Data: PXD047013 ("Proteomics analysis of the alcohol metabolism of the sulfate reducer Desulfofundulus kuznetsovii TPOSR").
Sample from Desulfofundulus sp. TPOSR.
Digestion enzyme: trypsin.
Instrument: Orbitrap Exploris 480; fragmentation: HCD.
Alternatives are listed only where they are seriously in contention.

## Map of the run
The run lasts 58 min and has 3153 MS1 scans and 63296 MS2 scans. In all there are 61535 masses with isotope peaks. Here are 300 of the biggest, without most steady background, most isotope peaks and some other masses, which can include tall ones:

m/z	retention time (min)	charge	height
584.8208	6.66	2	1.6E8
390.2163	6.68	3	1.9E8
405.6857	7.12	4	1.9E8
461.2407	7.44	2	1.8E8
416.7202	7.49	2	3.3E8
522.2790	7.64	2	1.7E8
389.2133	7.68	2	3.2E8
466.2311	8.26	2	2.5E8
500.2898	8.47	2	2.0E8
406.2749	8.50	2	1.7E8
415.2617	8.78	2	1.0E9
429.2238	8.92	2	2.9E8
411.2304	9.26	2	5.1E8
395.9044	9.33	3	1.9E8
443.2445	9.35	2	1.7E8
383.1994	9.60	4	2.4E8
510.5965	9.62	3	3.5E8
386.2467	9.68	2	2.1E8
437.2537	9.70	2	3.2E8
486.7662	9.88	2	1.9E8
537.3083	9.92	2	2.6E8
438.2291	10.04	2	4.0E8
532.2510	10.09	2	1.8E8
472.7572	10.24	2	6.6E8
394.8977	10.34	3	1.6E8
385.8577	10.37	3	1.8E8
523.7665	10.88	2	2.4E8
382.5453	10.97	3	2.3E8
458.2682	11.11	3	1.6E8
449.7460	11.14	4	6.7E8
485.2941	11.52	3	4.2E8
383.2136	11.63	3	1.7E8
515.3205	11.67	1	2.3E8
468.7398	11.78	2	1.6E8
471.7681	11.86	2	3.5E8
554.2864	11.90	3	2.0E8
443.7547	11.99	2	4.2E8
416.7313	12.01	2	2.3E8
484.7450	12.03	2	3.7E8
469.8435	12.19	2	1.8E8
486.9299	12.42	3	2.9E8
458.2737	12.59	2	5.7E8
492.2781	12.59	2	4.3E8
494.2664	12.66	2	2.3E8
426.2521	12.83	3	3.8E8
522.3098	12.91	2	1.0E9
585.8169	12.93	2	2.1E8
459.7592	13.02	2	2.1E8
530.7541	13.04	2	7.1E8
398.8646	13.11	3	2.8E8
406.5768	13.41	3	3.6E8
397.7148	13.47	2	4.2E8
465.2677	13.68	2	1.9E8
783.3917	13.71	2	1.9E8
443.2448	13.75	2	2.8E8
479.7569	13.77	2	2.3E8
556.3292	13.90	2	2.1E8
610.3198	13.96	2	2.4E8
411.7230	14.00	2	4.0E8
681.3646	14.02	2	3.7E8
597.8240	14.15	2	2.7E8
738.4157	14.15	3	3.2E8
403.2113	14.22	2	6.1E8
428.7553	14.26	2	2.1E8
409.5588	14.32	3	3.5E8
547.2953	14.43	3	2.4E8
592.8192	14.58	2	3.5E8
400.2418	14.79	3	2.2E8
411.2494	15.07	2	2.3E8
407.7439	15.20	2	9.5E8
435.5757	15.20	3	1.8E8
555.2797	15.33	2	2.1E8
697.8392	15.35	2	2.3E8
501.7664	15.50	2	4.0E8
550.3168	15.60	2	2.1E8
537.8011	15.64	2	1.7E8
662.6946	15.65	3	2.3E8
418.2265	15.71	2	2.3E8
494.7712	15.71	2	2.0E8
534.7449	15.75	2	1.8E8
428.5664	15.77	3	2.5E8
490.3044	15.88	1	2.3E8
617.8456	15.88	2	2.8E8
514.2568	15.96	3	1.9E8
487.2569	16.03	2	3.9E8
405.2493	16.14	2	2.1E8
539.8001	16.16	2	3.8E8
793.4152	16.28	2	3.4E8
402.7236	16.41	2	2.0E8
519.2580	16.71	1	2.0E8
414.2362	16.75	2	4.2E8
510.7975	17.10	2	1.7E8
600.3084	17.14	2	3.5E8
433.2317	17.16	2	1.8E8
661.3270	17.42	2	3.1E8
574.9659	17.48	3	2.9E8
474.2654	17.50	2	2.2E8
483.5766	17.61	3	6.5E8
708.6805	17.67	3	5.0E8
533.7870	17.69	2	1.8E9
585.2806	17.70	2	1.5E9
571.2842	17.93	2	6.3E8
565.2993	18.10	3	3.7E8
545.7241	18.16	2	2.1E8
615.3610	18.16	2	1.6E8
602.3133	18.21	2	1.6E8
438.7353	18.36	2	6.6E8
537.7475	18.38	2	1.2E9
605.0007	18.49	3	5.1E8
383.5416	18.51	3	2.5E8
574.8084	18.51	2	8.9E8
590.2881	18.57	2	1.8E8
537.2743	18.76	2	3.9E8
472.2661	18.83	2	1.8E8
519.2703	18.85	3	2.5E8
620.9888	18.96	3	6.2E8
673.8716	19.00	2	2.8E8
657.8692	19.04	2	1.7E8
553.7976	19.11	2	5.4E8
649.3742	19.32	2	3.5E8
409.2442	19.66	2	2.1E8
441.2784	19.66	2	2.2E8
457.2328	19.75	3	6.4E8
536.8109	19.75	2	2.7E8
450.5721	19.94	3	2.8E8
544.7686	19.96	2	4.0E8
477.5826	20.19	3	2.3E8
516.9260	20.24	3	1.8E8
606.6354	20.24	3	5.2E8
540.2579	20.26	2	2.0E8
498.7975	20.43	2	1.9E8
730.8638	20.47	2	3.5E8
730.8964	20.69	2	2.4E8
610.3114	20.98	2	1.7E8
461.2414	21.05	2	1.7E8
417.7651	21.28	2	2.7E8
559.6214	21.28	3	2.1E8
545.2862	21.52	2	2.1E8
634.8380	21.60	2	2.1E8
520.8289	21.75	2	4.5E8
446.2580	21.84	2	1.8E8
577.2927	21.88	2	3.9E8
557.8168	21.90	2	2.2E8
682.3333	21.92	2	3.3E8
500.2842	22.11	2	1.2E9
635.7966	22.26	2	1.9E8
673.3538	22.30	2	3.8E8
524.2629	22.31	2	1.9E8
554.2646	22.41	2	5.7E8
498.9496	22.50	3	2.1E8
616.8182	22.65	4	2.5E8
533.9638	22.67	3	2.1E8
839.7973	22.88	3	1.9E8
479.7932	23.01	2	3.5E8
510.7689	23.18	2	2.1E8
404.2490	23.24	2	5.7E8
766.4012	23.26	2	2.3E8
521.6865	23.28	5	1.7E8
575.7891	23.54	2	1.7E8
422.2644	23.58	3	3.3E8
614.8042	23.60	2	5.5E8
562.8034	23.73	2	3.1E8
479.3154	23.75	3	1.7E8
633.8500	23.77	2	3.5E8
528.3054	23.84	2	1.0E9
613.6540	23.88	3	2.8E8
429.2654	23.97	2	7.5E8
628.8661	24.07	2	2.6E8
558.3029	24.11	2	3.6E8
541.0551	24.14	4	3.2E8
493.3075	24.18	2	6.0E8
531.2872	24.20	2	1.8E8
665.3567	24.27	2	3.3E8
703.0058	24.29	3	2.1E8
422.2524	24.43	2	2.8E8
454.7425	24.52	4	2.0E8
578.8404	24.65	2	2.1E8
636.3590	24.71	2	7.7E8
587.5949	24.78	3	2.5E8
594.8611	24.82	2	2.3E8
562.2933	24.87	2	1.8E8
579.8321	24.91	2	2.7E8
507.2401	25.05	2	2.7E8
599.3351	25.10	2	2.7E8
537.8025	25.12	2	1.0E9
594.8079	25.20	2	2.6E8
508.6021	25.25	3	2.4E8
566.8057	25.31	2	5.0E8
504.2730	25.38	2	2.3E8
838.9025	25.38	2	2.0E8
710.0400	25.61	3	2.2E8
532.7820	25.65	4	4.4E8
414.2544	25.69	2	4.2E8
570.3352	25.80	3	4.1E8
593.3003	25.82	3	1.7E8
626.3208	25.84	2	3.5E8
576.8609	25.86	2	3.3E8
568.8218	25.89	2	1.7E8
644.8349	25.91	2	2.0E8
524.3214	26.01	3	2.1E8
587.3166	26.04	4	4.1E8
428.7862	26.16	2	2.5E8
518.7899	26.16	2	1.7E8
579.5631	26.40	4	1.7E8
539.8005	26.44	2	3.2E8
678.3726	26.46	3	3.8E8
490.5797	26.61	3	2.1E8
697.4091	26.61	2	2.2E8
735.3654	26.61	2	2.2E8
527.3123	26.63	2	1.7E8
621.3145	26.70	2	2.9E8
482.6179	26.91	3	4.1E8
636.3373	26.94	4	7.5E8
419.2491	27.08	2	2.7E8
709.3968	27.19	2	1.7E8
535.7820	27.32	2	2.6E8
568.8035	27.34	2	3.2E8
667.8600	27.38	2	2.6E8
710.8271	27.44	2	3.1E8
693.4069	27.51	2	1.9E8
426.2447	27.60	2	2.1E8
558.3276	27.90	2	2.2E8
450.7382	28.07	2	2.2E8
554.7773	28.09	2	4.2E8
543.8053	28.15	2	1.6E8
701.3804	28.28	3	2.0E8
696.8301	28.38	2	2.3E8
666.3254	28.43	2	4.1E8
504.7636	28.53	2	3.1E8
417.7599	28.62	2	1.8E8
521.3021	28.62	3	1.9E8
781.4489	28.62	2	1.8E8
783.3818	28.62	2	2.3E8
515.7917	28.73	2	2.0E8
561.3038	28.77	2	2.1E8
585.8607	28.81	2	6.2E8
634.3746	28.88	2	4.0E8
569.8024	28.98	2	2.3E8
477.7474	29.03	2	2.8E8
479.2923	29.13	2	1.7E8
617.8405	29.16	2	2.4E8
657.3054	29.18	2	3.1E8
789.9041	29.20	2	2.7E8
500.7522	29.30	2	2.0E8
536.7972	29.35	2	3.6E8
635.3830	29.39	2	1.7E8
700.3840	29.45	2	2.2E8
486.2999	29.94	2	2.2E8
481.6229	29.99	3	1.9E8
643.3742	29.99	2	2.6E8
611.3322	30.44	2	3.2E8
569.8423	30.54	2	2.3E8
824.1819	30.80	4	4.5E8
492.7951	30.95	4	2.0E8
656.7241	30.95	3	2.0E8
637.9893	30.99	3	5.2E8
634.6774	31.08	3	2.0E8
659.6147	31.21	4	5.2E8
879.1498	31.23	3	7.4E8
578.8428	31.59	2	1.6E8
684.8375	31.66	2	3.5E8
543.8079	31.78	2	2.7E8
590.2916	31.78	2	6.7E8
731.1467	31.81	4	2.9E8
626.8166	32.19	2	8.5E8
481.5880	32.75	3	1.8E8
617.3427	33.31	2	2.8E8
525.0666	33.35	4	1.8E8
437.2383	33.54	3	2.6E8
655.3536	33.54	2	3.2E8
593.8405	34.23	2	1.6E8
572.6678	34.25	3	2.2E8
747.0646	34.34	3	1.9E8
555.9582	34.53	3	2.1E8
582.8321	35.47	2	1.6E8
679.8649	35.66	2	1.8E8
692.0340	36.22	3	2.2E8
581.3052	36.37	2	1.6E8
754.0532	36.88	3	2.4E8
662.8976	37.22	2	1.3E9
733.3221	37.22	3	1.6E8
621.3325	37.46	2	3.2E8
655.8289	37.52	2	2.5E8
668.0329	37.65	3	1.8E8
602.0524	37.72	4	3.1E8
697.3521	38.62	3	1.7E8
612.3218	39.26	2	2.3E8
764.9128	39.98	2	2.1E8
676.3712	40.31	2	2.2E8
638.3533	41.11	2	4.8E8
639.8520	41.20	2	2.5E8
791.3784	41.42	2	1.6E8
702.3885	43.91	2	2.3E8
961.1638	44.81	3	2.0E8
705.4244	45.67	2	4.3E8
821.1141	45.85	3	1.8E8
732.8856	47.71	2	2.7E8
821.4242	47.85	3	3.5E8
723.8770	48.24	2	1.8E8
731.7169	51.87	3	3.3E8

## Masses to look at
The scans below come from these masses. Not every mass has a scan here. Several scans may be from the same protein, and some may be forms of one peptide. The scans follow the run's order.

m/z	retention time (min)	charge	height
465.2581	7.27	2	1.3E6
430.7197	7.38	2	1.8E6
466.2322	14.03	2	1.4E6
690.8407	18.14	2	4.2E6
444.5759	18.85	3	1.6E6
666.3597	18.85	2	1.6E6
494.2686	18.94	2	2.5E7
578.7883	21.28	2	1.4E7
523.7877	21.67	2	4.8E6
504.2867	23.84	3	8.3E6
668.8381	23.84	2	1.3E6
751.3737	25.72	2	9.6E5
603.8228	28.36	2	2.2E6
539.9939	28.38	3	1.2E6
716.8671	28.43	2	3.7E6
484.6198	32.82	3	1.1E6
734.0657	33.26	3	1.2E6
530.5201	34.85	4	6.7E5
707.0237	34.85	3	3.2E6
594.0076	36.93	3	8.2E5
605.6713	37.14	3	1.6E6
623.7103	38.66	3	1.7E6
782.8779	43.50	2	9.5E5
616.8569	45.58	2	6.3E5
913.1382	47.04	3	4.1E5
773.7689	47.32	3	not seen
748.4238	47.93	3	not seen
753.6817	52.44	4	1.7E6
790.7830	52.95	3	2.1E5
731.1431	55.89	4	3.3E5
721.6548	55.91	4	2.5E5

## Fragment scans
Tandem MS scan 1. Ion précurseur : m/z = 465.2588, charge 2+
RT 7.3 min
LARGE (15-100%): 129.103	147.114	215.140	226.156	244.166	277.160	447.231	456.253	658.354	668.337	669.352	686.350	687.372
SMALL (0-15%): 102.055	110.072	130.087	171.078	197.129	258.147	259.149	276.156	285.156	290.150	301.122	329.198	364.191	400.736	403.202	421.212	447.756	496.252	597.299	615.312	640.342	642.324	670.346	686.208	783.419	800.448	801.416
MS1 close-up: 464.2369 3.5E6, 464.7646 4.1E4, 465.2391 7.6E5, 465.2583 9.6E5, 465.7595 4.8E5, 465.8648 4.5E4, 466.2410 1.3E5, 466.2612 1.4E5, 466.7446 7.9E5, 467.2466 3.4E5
Match: EIDRTAPK
Match confidence: very high, 99%
Protein: HepT-like domain-containing protein (SAMN02745219_02083, A0A1M6HQP1, Desulfofundulus thermosubterraneus)
Fragment annotation:
686.35: b6
244.17: y2
456.25: p-18^2
687.37: y6
668.34: b6-18
129.10: y1-18
658.35: a6
147.11: y1
215.14: a2
226.16: y2-18
597.30: b5-18
102.06: a1
400.74: y7^2
670.35: y6-17
130.09: y1-17
615.31: b5
496.25: b4-18

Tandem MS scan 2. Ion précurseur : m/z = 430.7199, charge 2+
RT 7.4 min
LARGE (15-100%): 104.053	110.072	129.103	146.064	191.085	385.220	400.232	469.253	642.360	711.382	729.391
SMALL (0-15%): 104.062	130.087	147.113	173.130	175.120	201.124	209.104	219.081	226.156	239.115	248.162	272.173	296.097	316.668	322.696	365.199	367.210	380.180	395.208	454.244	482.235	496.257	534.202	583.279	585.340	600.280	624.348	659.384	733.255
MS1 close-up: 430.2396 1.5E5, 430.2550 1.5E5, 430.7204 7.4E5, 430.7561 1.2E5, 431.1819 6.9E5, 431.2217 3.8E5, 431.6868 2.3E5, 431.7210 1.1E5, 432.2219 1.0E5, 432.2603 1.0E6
Match: MSGSLHTK
Match confidence: very high, 99%
Protein: endopeptidase La (SAMN02745219_03050, A0A1M6L4L8, Desulfofundulus thermosubterraneus)
Fragment annotation:
729.39: y7
104.05: M immonium
642.36: y6
191.09: a2
129.10: y1-18
711.38: y7-18
110.07: H immonium
385.22: y3
624.35: y6-18
219.08: b2
367.21: y3-18
147.11: y1
248.16: y2
173.13: int(SL-28)
130.09: y1-17
239.12: int(HT)
395.21: int(GSLH)
365.20: y7^2
585.34: y5
201.12: int(SL)

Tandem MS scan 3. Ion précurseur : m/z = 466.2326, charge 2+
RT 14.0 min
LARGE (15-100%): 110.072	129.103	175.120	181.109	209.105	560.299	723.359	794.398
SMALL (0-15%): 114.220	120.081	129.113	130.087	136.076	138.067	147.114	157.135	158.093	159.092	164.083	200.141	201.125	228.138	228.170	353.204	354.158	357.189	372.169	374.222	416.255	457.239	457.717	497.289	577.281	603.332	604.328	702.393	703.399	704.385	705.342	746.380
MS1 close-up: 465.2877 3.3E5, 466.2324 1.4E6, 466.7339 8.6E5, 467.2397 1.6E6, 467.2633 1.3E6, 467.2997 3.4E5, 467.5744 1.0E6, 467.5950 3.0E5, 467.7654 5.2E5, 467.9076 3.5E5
Match: HAYWQAR
Match confidence: very high, 98%
Protein: Methionine synthase II (Cobalamin-independent) (SAMN02745219_00626, A0A1M6CC59, Desulfofundulus thermosubterraneus)
Fragment annotation:
110.07: H immonium
723.36: y5
794.40: y6
209.11: b2
181.11: a2
175.12: y1
560.30: y4
354.16: b3-18
372.17: b3
159.09: W immonium
129.11: R immonium
158.09: y1-17
374.22: y3
136.08: Y immonium
357.19: y3-17
457.72: p-17^2

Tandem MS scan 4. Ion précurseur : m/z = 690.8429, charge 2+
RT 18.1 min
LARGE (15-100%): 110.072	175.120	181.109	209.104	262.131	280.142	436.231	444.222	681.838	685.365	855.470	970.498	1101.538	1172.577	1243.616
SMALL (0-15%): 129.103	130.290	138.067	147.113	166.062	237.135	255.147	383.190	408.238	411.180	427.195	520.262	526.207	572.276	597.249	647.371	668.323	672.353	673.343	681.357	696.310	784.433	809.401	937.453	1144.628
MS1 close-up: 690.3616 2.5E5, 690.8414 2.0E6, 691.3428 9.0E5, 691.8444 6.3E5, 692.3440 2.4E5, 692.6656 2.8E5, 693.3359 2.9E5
Match: HAAMDAVLQPGDR
Match confidence: very high, 99%
Protein: Sulfur carrier protein ThiS (Thiamine biosynthesis) (SAMN02745219_01162, A0A1M6EA32, Desulfofundulus thermosubterraneus)
Fragment annotation:
1172.58: y11
209.10: b2
110.07: H immonium
1243.62: y12
855.47: y8
1101.54: y10
444.22: y4
181.11: a2
681.84: p-18^2
970.50: y9
685.37: y6
262.13: b3-18
175.12: y1
280.14: b3
526.21: b5
784.43: y7
597.25: b6
937.45: b9
696.31: b7
572.28: y5
411.18: b4
427.20: y4-17
809.40: b8
668.32: a7
383.19: a4

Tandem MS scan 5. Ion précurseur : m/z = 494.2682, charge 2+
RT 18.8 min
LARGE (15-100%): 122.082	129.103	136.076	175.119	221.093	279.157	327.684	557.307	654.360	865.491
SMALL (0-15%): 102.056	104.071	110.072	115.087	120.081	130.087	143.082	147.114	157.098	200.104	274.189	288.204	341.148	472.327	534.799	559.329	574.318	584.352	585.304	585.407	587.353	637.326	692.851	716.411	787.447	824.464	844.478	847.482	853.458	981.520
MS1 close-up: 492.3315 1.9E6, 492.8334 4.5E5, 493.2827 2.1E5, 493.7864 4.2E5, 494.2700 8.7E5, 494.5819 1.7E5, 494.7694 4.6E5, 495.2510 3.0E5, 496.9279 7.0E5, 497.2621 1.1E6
Match: YGLPPGEVR
Match confidence: very high, 99%
Protein: Pyridoxal phosphate homeostasis protein (SAMN02745219_00665, A0A1M6CFQ8, Desulfofundulus thermosubterraneus)
Fragment annotation:
327.68: y6^2
654.36: y6
557.31: y5
221.09: b2
136.08: Y immonium
175.12: y1
279.16: y5^2
824.46: y8
274.19: y2
102.06: E immonium
585.30: b6

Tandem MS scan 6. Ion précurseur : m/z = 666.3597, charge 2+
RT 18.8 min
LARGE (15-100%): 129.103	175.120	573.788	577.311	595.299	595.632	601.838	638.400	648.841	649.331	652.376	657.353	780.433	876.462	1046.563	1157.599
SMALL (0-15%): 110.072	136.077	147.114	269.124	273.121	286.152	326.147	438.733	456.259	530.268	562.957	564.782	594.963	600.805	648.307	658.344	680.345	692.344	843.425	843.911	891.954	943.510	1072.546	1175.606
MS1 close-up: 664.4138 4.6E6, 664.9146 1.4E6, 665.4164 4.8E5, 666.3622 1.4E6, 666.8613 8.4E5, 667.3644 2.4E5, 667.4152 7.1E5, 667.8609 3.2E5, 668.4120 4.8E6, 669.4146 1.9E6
Match: ERGIPVQYVDR
Match confidence: very high, 99%
Protein: 23S rRNA (Guanosine2251-2'-O)-methyltransferase (SAMN02745219_01612, A0A1M6G3F3, Desulfofundulus thermosubterraneus)
Fragment annotation:
657.35: p-18^2
601.84: y10^2
175.12: y1
876.46: y7
1157.60: b10
1046.56: y9
780.43: b7
652.38: b6
136.08: Y immonium
286.15: b2
326.15: b3-17
456.26: b4
680.35: y5
269.12: b2-17
273.12: y2-17
438.73: y7^2
943.51: b8

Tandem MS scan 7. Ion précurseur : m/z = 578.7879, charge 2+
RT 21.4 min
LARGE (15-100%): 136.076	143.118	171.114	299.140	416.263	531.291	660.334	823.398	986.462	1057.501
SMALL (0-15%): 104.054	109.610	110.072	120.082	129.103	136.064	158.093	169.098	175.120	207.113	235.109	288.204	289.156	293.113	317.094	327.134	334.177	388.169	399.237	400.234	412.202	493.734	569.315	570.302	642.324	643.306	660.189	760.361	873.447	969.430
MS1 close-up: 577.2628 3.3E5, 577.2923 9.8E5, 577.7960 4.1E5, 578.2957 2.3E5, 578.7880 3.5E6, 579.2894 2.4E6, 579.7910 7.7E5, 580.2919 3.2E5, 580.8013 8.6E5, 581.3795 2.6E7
Match: VAYYEDQLR
Match confidence: very high, 99%
Protein: Methionine synthase II (Cobalamin-independent) (SAMN02745219_00626, A0A1M6CC59, Desulfofundulus thermosubterraneus)
Fragment annotation:
136.08: Y immonium
823.40: y6
986.46: y7
660.33: y5
143.12: a2
1057.50: y8
171.11: b2
299.14: int(YY-28)
531.29: y4
416.26: y3
175.12: y1
334.18: b3
207.11: int(AY-28)
327.13: int(YY)
412.20: y6^2
642.32: y5-18
288.20: y2
235.11: int(AY)
493.73: y7^2
293.11: int(YE)
399.24: y3-17
969.43: y7-17
158.09: y1-17
643.31: y5-17

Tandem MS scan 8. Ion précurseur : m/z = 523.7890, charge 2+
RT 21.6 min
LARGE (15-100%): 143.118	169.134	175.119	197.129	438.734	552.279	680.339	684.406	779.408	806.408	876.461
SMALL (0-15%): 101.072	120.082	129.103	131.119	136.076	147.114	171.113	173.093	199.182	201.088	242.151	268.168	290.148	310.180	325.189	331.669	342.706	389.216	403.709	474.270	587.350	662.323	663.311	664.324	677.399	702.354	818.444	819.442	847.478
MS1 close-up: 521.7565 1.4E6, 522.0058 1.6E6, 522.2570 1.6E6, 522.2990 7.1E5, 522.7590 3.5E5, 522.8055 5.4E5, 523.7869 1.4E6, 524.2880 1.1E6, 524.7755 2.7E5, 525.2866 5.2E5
Compared with scan 6, this peptide measures about 285.14 Da lighter. Shared peaks include scan 6's y1, y5, y7 and y7^2. Shifted by that mass: scan 6's b4 to 171.11 (b2 here).
Match: GIPVQYVDR
Match confidence: very high, 99%
Protein: 23S rRNA (Guanosine2251-2'-O)-methyltransferase (SAMN02745219_01612, A0A1M6G3F3, Desulfofundulus thermosubterraneus)
Fragment annotation:
680.34: y5
438.73: y7^2
876.46: y7
169.13: int(PV-28)
143.12: a2
779.41: y6
552.28: y4
197.13: int(PV)
175.12: y1
663.31: y5-17
325.19: int(PVQ)
136.08: Y immonium
171.11: b2
662.32: y5-18
389.22: y3
101.07: Q immonium
331.67: y5-18^2
290.15: y2
268.17: b3

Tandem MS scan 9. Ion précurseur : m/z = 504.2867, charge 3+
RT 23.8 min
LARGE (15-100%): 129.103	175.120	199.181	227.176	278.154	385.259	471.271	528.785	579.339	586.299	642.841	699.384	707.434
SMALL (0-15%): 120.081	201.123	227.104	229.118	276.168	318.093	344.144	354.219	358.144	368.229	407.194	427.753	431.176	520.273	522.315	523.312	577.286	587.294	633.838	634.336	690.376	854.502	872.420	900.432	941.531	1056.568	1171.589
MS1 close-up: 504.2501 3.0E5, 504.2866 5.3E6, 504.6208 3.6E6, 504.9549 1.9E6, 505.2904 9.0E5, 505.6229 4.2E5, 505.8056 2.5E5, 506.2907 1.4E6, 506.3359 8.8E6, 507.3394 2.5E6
Match: ILLDDSFKGHPLR
Match confidence: very high, 99%
Protein: NADH-quinone oxidoreductase subunit C (SAMN02745219_02981, A0A1M6KVJ9, Desulfofundulus thermosubterraneus)
Fragment annotation:
642.84: y11^2
199.18: a2
579.34: y5
586.30: y10^2
699.38: y12^2
385.26: y3
528.79: y9^2
227.18: b2
707.43: y6
471.27: y8^2
175.12: y1
1171.59: y10
854.50: y7
522.32: y4
634.34: y11-18^2 iso1
941.53: y8
120.08: F immonium
354.22: y6^2
633.84: y11-18^2
1056.57: y9
427.75: y7^2
229.12: int(LD)
344.14: int(LDD)
431.18: int(LDDS)
520.27: y9-17^2
690.38: y12-18^2
201.12: int(LD-28)
318.09: int(DDS)
368.23: y3-17

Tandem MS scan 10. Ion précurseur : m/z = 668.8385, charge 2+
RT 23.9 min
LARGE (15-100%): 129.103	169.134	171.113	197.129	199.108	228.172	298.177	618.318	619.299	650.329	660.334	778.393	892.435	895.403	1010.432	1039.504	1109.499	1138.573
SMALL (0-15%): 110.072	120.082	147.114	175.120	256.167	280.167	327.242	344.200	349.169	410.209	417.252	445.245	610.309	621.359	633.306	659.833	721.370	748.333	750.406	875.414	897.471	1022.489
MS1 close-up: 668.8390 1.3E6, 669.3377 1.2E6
Match: VKVDFDTEMPR
Match confidence: very high, 99%
Protein: endopeptidase La (SAMN02745219_03050, A0A1M6L4L8, Desulfofundulus thermosubterraneus)
Fragment annotation:
1109.50: y9
1010.43: y8
619.30: y10^2
895.40: y7
228.17: b2
633.31: y5
120.08: F immonium
175.12: y1
748.33: y6
327.24: b3
659.83: p-18^2

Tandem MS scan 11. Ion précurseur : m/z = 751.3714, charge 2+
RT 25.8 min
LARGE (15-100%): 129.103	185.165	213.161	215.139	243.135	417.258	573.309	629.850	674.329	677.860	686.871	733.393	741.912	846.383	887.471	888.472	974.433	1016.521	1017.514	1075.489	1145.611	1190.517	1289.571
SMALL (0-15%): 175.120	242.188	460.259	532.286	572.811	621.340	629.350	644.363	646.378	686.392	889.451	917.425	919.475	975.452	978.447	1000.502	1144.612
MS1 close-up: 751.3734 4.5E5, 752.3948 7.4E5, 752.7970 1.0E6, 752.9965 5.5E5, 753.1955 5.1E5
Match: unknown

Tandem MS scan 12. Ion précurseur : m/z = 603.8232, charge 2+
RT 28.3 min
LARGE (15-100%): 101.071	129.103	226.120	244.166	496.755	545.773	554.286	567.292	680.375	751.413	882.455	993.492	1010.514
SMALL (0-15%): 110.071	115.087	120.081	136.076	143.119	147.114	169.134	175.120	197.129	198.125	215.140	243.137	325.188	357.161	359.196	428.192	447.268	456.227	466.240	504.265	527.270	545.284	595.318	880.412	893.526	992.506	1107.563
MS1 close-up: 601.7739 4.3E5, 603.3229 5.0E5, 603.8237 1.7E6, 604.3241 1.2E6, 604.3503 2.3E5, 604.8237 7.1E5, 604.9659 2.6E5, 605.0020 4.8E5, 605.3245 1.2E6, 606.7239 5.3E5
Match: VPQMALTSGFR
Match confidence: very high, 99%
Protein: Heterodisulfide reductase subunit C (SAMN02745219_03086, A0A1M6L8S7, Desulfofundulus thermosubterraneus)
Fragment annotation:
554.29: y10^2
882.46: y8
751.41: y7
1010.51: y9
226.12: int(PQ)
680.38: y6
567.29: y5
545.77: y10-17^2
496.76: y9-18^2
101.07: Q immonium
993.49: y9-17
169.13: a2
197.13: b2
175.12: y1
357.16: int(PQM)
466.24: y4
1107.56: y10
120.08: F immonium
198.13: int(PQ-28)
325.19: b3
215.14: int(LT)
456.23: b4
992.51: y9-18
527.27: b5
359.20: int(LTSG)
545.28: y10-18^2

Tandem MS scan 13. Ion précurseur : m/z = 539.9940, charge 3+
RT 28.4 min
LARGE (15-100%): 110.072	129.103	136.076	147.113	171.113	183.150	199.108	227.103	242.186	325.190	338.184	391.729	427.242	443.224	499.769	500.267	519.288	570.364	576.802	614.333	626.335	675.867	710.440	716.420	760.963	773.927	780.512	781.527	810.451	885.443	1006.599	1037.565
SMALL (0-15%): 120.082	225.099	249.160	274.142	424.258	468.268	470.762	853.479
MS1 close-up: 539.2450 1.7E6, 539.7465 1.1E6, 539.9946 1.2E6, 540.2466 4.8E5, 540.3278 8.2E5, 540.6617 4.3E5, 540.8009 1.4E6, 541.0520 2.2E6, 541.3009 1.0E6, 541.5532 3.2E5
Match: PTATLKPEPIPLNVK
Match confidence: very high, 99%
Protein: endopeptidase La (SAMN02745219_03050, A0A1M6L4L8, Desulfofundulus thermosubterraneus)
Fragment annotation:
570.36: y5
129.10: y1-18
1006.60: y9
780.51: y7
171.11: a2
199.11: b2
760.96: y14^2
147.11: y1
325.19: int(PLN)
710.44: y13^2
424.26: int(PLNV)
274.14: int(TAT)
468.27: b9^2

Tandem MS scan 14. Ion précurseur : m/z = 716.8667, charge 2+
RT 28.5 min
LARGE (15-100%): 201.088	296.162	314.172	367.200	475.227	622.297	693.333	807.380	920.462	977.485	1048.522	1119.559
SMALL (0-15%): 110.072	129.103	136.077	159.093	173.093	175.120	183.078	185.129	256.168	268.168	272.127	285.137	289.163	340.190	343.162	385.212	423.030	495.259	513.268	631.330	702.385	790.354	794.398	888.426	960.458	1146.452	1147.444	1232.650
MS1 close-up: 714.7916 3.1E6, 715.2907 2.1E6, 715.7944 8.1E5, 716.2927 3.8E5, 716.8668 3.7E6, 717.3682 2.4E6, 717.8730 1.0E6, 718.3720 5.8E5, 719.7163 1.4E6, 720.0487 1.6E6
Match: EALAAGINAFGENR
Match confidence: very high, 99%
Protein: Pyridoxal phosphate homeostasis protein (SAMN02745219_00665, A0A1M6CFQ8, Desulfofundulus thermosubterraneus)
Fragment annotation:
977.49: y9
1048.52: y10
807.38: y7
1119.56: y11
201.09: b2
622.30: y5
314.17: b3
693.33: y6
296.16: b3-18
920.46: y8
475.23: y4
367.20: b4-18
175.12: y1
385.21: b4
173.09: a2
495.26: b6-18
289.16: y2
185.13: int(AL)
513.27: b6
960.46: y9-17
1232.65: y12
790.35: y7-17
256.17: int(ALA)
183.08: b2-18

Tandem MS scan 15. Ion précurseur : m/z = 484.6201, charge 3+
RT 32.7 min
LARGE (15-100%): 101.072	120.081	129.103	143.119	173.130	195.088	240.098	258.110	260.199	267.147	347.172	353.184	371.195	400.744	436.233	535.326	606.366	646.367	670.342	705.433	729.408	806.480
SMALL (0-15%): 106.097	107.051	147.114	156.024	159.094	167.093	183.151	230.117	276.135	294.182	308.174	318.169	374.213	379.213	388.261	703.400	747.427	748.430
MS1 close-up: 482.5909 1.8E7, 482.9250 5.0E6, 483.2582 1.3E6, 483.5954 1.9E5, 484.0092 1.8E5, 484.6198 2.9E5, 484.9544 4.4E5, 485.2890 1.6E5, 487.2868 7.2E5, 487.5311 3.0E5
Match: GHLAGPLTVAFQLK
Match confidence: very high, 99%
Protein: Methionine synthase II (Cobalamin-independent) (SAMN02745219_00626, A0A1M6CC59, Desulfofundulus thermosubterraneus)
Fragment annotation:
606.37: y5
436.23: b5
535.33: y4
729.41: b8-18
646.37: b7
120.08: F immonium
705.43: y6
267.15: b6^2
806.48: y7
195.09: b2
129.10: y1-18
347.17: int(AFQ)
260.20: y2
101.07: Q immonium
276.14: int(FQ)
308.17: b3
747.43: b8
167.09: a2
388.26: y3
147.11: y1
379.21: b4
374.21: b8^2

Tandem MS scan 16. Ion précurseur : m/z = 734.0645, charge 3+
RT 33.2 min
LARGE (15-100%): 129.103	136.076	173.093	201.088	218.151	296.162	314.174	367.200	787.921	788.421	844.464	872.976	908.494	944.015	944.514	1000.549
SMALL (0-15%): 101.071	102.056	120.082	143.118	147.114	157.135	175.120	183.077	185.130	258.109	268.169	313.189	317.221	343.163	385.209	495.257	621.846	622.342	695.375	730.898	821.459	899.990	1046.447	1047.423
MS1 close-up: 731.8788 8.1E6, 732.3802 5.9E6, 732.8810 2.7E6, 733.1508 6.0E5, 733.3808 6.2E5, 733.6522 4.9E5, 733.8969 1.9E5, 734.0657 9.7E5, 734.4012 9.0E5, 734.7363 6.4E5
Relative to scan 14, this peptide measures about 767.45 Da heavier. The peaks in common include scan 14's b2, b3 and b4.
Match: EALAAGINAFGENRVQELVAK
Match confidence: very high, 99%
Protein: Pyridoxal phosphate homeostasis protein (SAMN02745219_00665, A0A1M6CFQ8, Desulfofundulus thermosubterraneus)
Fragment annotation:
872.98: y16^2
908.49: y17^2
944.51: y18^2 iso1
201.09: b2
944.02: y18^2
788.42: y14^2 iso1
787.92: y14^2
296.16: b3-18
129.10: y1-18
173.09: a2
367.20: b4-18
218.15: y2
1000.55: y19^2
314.17: b3
844.46: y15^2
147.11: y1
183.08: b2-18
730.90: y13^2
120.08: F immonium
695.38: y12^2
102.06: a1
622.34: y11^2 iso1
185.13: int(AL)
157.14: int(AL-28)
317.22: y3
495.26: b6-18
385.21: b4
313.19: int(LAAG)
101.07: Q immonium
621.85: y11^2
258.11: int(QE)
899.99: y17-17^2

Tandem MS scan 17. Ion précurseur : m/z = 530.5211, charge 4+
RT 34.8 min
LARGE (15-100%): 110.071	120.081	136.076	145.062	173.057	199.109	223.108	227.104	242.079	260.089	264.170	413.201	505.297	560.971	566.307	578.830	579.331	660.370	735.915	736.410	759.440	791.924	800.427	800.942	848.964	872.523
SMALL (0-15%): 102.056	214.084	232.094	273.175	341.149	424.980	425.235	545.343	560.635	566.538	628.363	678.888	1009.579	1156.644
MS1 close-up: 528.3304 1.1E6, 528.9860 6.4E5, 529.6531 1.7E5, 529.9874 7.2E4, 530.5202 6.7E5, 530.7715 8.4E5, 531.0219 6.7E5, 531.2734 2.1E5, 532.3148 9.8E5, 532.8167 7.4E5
Match: DGSYPENTVFHLVDEKLR
Match confidence: very high, 99%
Protein: endopeptidase La (SAMN02745219_03050, A0A1M6L4L8, Desulfofundulus thermosubterraneus)
Fragment annotation:
136.08: Y immonium
566.31: y14^3
736.41: y12^2 iso1
260.09: b3
759.44: y6
872.52: y7
110.07: H immonium
173.06: b2
800.43: y13^2
735.92: y12^2
660.37: y5
199.11: int(PE-28)
505.30: y8^2
264.17: y4-18^2
227.10: int(PE)
579.33: y9^2 iso1
791.92: y13-17^2
145.06: a2
242.08: b3-18
578.83: y9^2
848.96: y14^2
120.08: F immonium
545.34: y4
232.09: a3
1009.58: y8
1156.64: y9
341.15: int(PEN)
678.89: y11^2
273.18: y4^2
102.06: E immonium
628.36: y10^2

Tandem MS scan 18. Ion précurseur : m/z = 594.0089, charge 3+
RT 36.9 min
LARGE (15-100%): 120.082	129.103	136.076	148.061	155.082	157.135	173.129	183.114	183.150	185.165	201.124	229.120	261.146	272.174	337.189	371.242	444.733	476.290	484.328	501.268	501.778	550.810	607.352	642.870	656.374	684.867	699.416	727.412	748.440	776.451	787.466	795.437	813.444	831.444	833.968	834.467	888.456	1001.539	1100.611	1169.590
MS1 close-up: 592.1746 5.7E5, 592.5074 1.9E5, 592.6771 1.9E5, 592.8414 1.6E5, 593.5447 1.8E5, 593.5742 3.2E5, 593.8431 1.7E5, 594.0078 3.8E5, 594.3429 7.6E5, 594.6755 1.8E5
Match: LDGPLALVIGGEDKGLGR
Match confidence: very high, 99%
Protein: 23S rRNA (Guanosine2251-2'-O)-methyltransferase (SAMN02745219_01612, A0A1M6G3F3, Desulfofundulus thermosubterraneus)
Fragment annotation:
888.46: y9
201.12: a2
1001.54: y10
607.35: y12^2
776.45: y16^2
642.87: y13^2
550.81: y11^2
1100.61: y11
834.47: y17^2 iso1
229.12: b2
444.73: y9^2
833.97: y17^2
155.08: int(GP)
699.42: y14^2
831.44: y8

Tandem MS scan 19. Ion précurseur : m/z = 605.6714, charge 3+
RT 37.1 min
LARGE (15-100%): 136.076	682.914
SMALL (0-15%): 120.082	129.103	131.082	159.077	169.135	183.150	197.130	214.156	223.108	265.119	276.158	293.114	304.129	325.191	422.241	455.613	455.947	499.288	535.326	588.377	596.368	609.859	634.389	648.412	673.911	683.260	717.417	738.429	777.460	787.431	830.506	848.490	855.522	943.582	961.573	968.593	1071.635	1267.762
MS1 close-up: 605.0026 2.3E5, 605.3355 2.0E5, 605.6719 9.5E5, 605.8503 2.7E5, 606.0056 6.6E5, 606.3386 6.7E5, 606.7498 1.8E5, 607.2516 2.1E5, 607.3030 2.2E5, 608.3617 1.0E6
Match: ASYEPPVQLLEALKEK
Match confidence: very high, 99%
Protein: NADH-quinone oxidoreductase subunit C (SAMN02745219_02981, A0A1M6KVJ9, Desulfofundulus thermosubterraneus)
Fragment annotation:
682.91: y12^2
136.08: Y immonium
738.43: y13-18^2
634.39: y11^2
304.13: b3-18
293.11: int(YE)
265.12: int(YE-28)
129.10: y1-18
131.08: a2
717.42: y6
159.08: b2
943.58: y8
830.51: y7
325.19: int(PVQ)
169.14: int(PV-28)
422.24: int(PPVQ)
1267.76: y11
1071.64: y9
197.13: int(PV)
276.16: y2
673.91: y12-18^2
535.33: int(PPVQL)
648.41: int(PPVQLL)
588.38: y5

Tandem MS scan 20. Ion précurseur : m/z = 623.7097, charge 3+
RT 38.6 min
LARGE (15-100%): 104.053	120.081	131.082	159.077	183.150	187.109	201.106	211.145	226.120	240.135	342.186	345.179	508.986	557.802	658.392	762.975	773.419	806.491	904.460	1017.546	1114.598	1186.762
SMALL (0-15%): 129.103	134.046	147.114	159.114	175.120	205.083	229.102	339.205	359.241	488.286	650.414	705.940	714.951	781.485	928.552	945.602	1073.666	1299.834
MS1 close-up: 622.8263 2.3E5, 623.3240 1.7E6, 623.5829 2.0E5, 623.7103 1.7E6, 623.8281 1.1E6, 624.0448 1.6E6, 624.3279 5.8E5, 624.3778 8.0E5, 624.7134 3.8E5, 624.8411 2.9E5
Match: ASVSPQLLQTLKTELIK
Match confidence: very high, 99%
Protein: Cell division topological specificity factor (minE, A0A1M6FJA8, Desulfofundulus thermosubterraneus)
Fragment annotation:
762.98: y13^2
806.49: y14^2
240.14: b3-18
1186.76: y10
159.08: b2
131.08: a2
345.18: b4
1073.67: y9
339.21: int(PQL)
129.10: y1-18
650.41: y11^2
945.60: y8
147.11: y1
1299.83: y11
705.94: y12-17^2
Probable co-eluting peptide: MPLMDGLEALR, 2+, precursor 623.32. Ions: y1 175.12, b2 229.10, b3 342.19, y3 359.24, y4 488.29, y6 658.39, y7 773.42, y8 904.46, y9 1017.55, y10 1114.60

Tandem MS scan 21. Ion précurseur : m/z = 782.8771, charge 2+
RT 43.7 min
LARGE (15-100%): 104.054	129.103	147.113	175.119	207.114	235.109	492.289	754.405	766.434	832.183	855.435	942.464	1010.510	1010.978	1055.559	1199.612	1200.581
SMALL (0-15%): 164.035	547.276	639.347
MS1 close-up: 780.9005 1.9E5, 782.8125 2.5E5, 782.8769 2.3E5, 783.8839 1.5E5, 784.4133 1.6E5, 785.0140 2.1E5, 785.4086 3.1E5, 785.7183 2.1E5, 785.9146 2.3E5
Match: SFMGSLSTDFTMIK
Match confidence: very high, 99%
Protein: endopeptidase La (SAMN02745219_03050, A0A1M6L4L8, Desulfofundulus thermosubterraneus)
Fragment annotation:
207.11: a2
1199.61: y11
942.46: y8
235.11: b2
104.05: M immonium
855.44: y7
129.10: y1-18
1055.56: y9
147.11: y1
492.29: y4
639.35: y5

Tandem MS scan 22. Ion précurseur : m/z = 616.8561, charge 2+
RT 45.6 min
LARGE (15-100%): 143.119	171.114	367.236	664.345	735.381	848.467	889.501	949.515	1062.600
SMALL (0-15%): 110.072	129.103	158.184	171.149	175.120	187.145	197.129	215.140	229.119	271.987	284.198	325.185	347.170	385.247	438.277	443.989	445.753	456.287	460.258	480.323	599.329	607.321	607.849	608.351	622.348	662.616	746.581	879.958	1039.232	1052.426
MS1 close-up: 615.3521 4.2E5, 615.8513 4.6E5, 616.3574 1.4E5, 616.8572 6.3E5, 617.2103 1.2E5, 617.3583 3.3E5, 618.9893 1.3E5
Match: GILTLAGFLGDR
Match confidence: very high, 99%
Protein: endopeptidase La (SAMN02745219_03050, A0A1M6L4L8, Desulfofundulus thermosubterraneus)
Fragment annotation:
735.38: y7
664.35: y6
949.52: y9
848.47: y8
143.12: a2
171.11: b2
367.24: b4-18
1062.60: y10
175.12: y1
607.32: y5
284.20: b3
385.25: b4
347.17: y3
215.14: int(LT)
460.26: y4
608.35: p-17^2
480.32: b5-18
197.13: int(LT-18)
607.85: p-18^2
187.15: int(LT-28)

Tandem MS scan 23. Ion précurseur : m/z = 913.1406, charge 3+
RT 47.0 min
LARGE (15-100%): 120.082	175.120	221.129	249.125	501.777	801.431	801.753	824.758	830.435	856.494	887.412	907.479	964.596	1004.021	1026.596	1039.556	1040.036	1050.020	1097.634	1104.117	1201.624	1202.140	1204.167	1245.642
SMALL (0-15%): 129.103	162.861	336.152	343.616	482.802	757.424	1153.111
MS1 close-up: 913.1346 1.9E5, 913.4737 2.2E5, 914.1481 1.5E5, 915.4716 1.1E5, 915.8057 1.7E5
Match: TFSPGGLATGIGSLPYTDPGQALPLIR with a potassium ion in place of a proton (+37.956 Da) (unlocalised)
Match confidence: low, 40%
Other contenders: none of these (low, 60%)
Protein: Methionine synthase II (Cobalamin-independent) (SAMN02745219_00626, A0A1M6CC59, Desulfofundulus thermosubterraneus), if the peptide is right
Fragment annotation:
964.60: y9
221.13: a2
830.44: y25^3
1004.02: y19^2
249.13: b2
1201.62: y24^2
1039.56: y20^2
120.08: F immonium
907.48: p-17^3
175.12: y1
1153.11: y23^2
482.80: y9^2
336.15: b3

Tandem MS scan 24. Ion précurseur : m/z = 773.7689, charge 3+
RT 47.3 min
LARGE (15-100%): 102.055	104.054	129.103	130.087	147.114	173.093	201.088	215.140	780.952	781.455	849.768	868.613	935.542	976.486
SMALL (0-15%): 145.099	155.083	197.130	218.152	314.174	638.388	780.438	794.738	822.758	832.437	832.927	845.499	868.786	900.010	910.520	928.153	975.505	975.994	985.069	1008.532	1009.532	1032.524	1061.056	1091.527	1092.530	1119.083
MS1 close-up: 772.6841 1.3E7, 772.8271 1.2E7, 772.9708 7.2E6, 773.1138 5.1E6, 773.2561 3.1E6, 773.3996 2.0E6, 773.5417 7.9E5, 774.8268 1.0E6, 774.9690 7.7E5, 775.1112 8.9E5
Match: unidentified

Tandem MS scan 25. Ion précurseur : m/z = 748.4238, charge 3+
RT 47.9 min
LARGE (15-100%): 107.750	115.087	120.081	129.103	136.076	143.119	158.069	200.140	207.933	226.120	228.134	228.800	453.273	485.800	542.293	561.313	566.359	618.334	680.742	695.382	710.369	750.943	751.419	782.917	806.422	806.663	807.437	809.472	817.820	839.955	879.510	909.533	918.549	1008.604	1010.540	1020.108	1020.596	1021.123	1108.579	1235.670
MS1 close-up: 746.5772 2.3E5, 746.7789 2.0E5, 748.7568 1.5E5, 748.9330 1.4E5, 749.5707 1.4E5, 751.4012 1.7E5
Match: IPLELLTEVPQMALTSGFRK
Match confidence: high, 90%
Protein: Heterodisulfide reductase subunit C (SAMN02745219_03086, A0A1M6L8S7, Desulfofundulus thermosubterraneus)
Fragment annotation:
129.10: y1-18
618.33: y11^2
1235.67: y11
879.51: y8
1010.54: y9
120.08: F immonium
695.38: y6
1008.60: b9
566.36: b5
782.92: y14^2
453.27: b4
909.53: b8

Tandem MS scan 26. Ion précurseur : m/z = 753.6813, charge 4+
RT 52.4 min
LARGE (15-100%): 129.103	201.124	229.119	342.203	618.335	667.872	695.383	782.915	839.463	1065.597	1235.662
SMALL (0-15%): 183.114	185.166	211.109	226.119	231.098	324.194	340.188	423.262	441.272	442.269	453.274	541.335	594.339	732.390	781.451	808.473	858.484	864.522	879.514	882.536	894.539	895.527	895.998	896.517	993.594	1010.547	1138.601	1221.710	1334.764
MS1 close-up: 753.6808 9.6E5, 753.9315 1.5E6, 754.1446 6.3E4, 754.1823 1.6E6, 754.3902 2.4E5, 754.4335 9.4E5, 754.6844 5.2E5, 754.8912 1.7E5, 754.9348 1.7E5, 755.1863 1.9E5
Against scan 25, the neutral mass is about 768.45 Da heavier. Shared peaks include that scan's y6, y8, y9, y11, y11^2 and y14^2. Shifted by that mass: scan 25's b4 to 1221.71 (b11 here).
Match: EVLVAEKIPLELLTEVPQMALTSGFRK
Match confidence: very high, 99%
Protein: Heterodisulfide reductase subunit C (SAMN02745219_03086, A0A1M6L8S7, Desulfofundulus thermosubterraneus)
Fragment annotation:
618.34: y11^2
1235.66: y11
782.92: y14^2
201.12: a2
229.12: b2
1065.60: y19^2
667.87: y12^2
839.46: y15^2
695.38: y6
342.20: b3
129.10: y1-18
231.10: int(TE)
879.51: y8
1010.55: y9
442.27: int(AEKI)
226.12: int(PQ)
882.54: b8
732.39: y13^2
808.47: y7
864.52: b8-18
340.19: int(PLE)
324.19: b3-18
1221.71: b11
211.11: b2-18
423.26: b4-18
441.27: b4
453.27: int(IPLE)
594.34: y5
1138.60: y10
896.00: y16^2

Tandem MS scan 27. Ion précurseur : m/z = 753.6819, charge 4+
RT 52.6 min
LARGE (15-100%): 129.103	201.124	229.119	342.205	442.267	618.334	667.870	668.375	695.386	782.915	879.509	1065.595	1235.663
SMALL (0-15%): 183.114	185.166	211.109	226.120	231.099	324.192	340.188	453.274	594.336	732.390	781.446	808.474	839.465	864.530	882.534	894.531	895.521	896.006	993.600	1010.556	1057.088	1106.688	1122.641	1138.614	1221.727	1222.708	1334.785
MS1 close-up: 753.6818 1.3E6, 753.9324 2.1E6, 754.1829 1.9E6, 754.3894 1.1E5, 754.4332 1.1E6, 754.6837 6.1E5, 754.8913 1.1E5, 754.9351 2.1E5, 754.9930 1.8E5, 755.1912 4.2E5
The same precursor as scan 26 and at about the same time. Shared peaks include scan 26's y11, y11^2, y12^2, y13^2, y14^2, y15^2, y16^2 and y19^2.
Match: EVLVAEKIPLELLTEVPQMALTSGFRK
Match confidence: very high, 99%
Protein: Heterodisulfide reductase subunit C (SAMN02745219_03086, A0A1M6L8S7, Desulfofundulus thermosubterraneus)
Fragment annotation:
618.33: y11^2
1235.66: y11
782.92: y14^2
229.12: b2
201.12: a2
1065.60: y19^2
342.21: b3
668.38: y12^2 iso1
667.87: y12^2
129.10: y1-18
695.39: y6
442.27: int(AEKI)
879.51: y8
882.53: b8
839.47: y15^2
231.10: int(TE)
1010.56: y9
864.53: b8-18
324.19: b3-18
226.12: int(PQ)
808.47: y7
1221.73: b11
1334.79: b12
340.19: int(PLE)
732.39: y13^2
896.01: y16^2
211.11: b2-18
1057.09: y19-17^2
453.27: int(IPLE)
594.34: y5
1138.61: y10

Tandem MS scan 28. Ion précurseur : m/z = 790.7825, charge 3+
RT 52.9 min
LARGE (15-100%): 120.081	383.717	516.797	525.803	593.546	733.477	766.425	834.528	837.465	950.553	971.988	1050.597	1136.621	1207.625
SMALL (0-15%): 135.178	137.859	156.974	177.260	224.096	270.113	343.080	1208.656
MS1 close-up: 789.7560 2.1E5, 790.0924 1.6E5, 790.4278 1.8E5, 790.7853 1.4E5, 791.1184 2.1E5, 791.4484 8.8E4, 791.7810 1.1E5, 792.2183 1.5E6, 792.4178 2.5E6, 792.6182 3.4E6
Match: GIRPPVITSELAGELAPFLSFR
Match confidence: high, 90%
Protein: HepT-like domain-containing protein (SAMN02745219_02083, A0A1M6HQP1, Desulfofundulus thermosubterraneus)
Fragment annotation:
766.43: y6
837.47: y7
1136.62: y10
1050.60: b10
733.48: b7
950.55: y8
525.80: b10^2
383.72: y6^2
120.08: F immonium
516.80: b10-18^2
834.53: b8

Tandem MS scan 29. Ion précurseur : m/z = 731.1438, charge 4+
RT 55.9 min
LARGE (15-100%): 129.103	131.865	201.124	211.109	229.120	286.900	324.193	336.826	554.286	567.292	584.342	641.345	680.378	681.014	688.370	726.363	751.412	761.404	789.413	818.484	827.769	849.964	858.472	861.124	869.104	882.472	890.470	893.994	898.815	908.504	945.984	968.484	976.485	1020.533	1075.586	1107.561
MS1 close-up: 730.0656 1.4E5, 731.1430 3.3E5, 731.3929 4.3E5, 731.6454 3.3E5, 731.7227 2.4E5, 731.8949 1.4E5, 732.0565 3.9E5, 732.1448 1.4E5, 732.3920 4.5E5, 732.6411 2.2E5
Match: EVLVAEKIPLELLTEVPQMALTSGFR and a calcium ion in place of two protons (+37.947 Da), position not fixed by the fragments
Match confidence: low, 40%
Other contenders: none of these (low, 60%)
Protein: Heterodisulfide reductase subunit C (SAMN02745219_03086, A0A1M6L8S7, Desulfofundulus thermosubterraneus), if the peptide is right
Fragment annotation:
827.77: y22^3
201.12: a2
567.29: y5
229.12: b2
751.41: y7
1020.53: b18^2
680.38: y6
858.47: b15^2
1107.56: y10
849.96: b15-17^2
554.29: y10^2
324.19: b3-18
641.35: b6
211.11: b2-18

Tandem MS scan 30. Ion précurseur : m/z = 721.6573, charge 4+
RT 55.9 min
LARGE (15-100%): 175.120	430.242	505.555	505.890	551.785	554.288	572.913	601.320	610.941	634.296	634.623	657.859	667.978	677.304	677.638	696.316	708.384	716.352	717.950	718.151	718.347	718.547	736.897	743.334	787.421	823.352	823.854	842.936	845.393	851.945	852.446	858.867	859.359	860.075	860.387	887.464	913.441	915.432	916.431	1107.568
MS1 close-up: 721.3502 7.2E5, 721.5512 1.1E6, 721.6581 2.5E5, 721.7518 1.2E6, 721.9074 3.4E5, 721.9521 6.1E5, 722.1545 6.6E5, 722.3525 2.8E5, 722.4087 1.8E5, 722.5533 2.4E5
Compared with scan 12, the neutral mass is about 1676.97 Da heavier. Shared peaks include scan 12's y1, y10 and y10^2.
Match: EVLVAEKIPLELLTEVPQMALTSGFR
Match confidence: low, 60%
Other contenders: none of these (low, 40%)
Protein: Heterodisulfide reductase subunit C (SAMN02745219_03086, A0A1M6L8S7, Desulfofundulus thermosubterraneus), if the peptide is right
Fragment annotation:
887.46: y16-18^2
554.29: y10^2
1107.57: y10
175.12: y1

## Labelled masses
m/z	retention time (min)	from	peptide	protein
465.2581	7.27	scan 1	EIDRTAPK	HepT-like domain-containing protein (A0A1M6HQP1)
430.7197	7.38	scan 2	MSGSLHTK	endopeptidase La (A0A1M6L4L8)
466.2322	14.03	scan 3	HAYWQAR	Methionine synthase II (Cobalamin-independent) (A0A1M6CC59)
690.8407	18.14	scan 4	HAAMDAVLQPGDR	Sulfur carrier protein ThiS (Thiamine biosynthesis) (A0A1M6EA32)
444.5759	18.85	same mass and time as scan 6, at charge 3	ERGIPVQYVDR	23S rRNA (Guanosine2251-2'-O)-methyltransferase (A0A1M6G3F3)
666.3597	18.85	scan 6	ERGIPVQYVDR	23S rRNA (Guanosine2251-2'-O)-methyltransferase (A0A1M6G3F3)
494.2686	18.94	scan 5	YGLPPGEVR	Pyridoxal phosphate homeostasis protein (A0A1M6CFQ8)
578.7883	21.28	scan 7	VAYYEDQLR	Methionine synthase II (Cobalamin-independent) (A0A1M6CC59)
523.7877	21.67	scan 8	GIPVQYVDR	23S rRNA (Guanosine2251-2'-O)-methyltransferase (A0A1M6G3F3)
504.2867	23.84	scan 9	ILLDDSFKGHPLR	NADH-quinone oxidoreductase subunit C (A0A1M6KVJ9)
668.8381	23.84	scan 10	VKVDFDTEMPR	endopeptidase La (A0A1M6L4L8)
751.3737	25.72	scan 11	unknown	-
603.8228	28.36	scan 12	VPQMALTSGFR	Heterodisulfide reductase subunit C (A0A1M6L8S7)
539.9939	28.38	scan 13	PTATLKPEPIPLNVK	endopeptidase La (A0A1M6L4L8)
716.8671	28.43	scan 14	EALAAGINAFGENR	Pyridoxal phosphate homeostasis protein (A0A1M6CFQ8)
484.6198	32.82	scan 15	GHLAGPLTVAFQLK	Methionine synthase II (Cobalamin-independent) (A0A1M6CC59)
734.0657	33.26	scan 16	EALAAGINAFGENRVQELVAK	Pyridoxal phosphate homeostasis protein (A0A1M6CFQ8)
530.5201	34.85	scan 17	DGSYPENTVFHLVDEKLR	endopeptidase La (A0A1M6L4L8)
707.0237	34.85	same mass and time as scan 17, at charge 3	DGSYPENTVFHLVDEKLR	endopeptidase La (A0A1M6L4L8)
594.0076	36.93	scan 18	LDGPLALVIGGEDKGLGR	23S rRNA (Guanosine2251-2'-O)-methyltransferase (A0A1M6G3F3)
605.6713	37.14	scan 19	ASYEPPVQLLEALKEK	NADH-quinone oxidoreductase subunit C (A0A1M6KVJ9)
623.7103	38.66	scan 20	ASVSPQLLQTLKTELIK	minE
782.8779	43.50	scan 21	SFMGSLSTDFTMIK	endopeptidase La (A0A1M6L4L8)
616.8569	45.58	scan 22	GILTLAGFLGDR	endopeptidase La (A0A1M6L4L8)
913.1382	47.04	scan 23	TFSPGGLATGIGSLPYTDPGQALPLIR with a potassium ion in place of a proton (+37.956 Da) (unlocalised) (only a guess)	Methionine synthase II (Cobalamin-independent) (A0A1M6CC59), if the peptide is right
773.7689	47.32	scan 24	unknown	-
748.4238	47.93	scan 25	IPLELLTEVPQMALTSGFRK	Heterodisulfide reductase subunit C (A0A1M6L8S7)
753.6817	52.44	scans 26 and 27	EVLVAEKIPLELLTEVPQMALTSGFRK	Heterodisulfide reductase subunit C (A0A1M6L8S7)
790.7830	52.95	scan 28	GIRPPVITSELAGELAPFLSFR	HepT-like domain-containing protein (A0A1M6HQP1)
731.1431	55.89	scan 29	EVLVAEKIPLELLTEVPQMALTSGFR plus a calcium ion in place of two protons (+37.947 Da), site not determined (only a guess)	Heterodisulfide reductase subunit C (A0A1M6L8S7), if the peptide is right
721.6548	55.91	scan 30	EVLVAEKIPLELLTEVPQMALTSGFR (uncertain)	Heterodisulfide reductase subunit C (A0A1M6L8S7), if the peptide is right

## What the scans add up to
- Scans 1 and 28: 2 peptides of HepT-like domain-containing protein (SAMN02745219_02083, A0A1M6HQP1, Desulfofundulus thermosubterraneus). These scans cover residues 69-76 and 94-115 of its 173 residues.
- Scans 2, 10, 13, 17, 21 and 22: 6 peptides of endopeptidase La (SAMN02745219_03050, A0A1M6L4L8, Desulfofundulus thermosubterraneus). These scans cover residues 349-362, 413-427, 453-463, 618-637 and 776-793 of its 814 residues.
- Scans 3, 7 and 15: 3 peptides of Methionine synthase II (Cobalamin-independent) (SAMN02745219_00626, A0A1M6CC59, Desulfofundulus thermosubterraneus). These scans cover residues 133-146, 152-160 and 170-176 of its 356 residues. Scan 23 may belong here too.
- Scans 5, 14 and 16: 3 peptides of Pyridoxal phosphate homeostasis protein (SAMN02745219_00665, A0A1M6CFQ8, Desulfofundulus thermosubterraneus). These scans cover residues 44-64 and 133-141 of its 240 residues.
- Scans 6, 8 and 18: 3 peptides of 23S rRNA (Guanosine2251-2'-O)-methyltransferase (SAMN02745219_01612, A0A1M6G3F3, Desulfofundulus thermosubterraneus). These scans cover residues 50-60 and 191-208 of its 256 residues.
- Scans 9 and 19: 2 peptides of NADH-quinone oxidoreductase subunit C (SAMN02745219_02981, A0A1M6KVJ9, Desulfofundulus thermosubterraneus). These scans cover residues 2-17 and 130-142 of its 152 residues.
- Scans 12, 25, 26 and 27: 3 peptides of Heterodisulfide reductase subunit C (SAMN02745219_03086, A0A1M6L8S7, Desulfofundulus thermosubterraneus). These scans cover residues 104-130 of its 133 residues. Scans 29 and 30 may belong here too.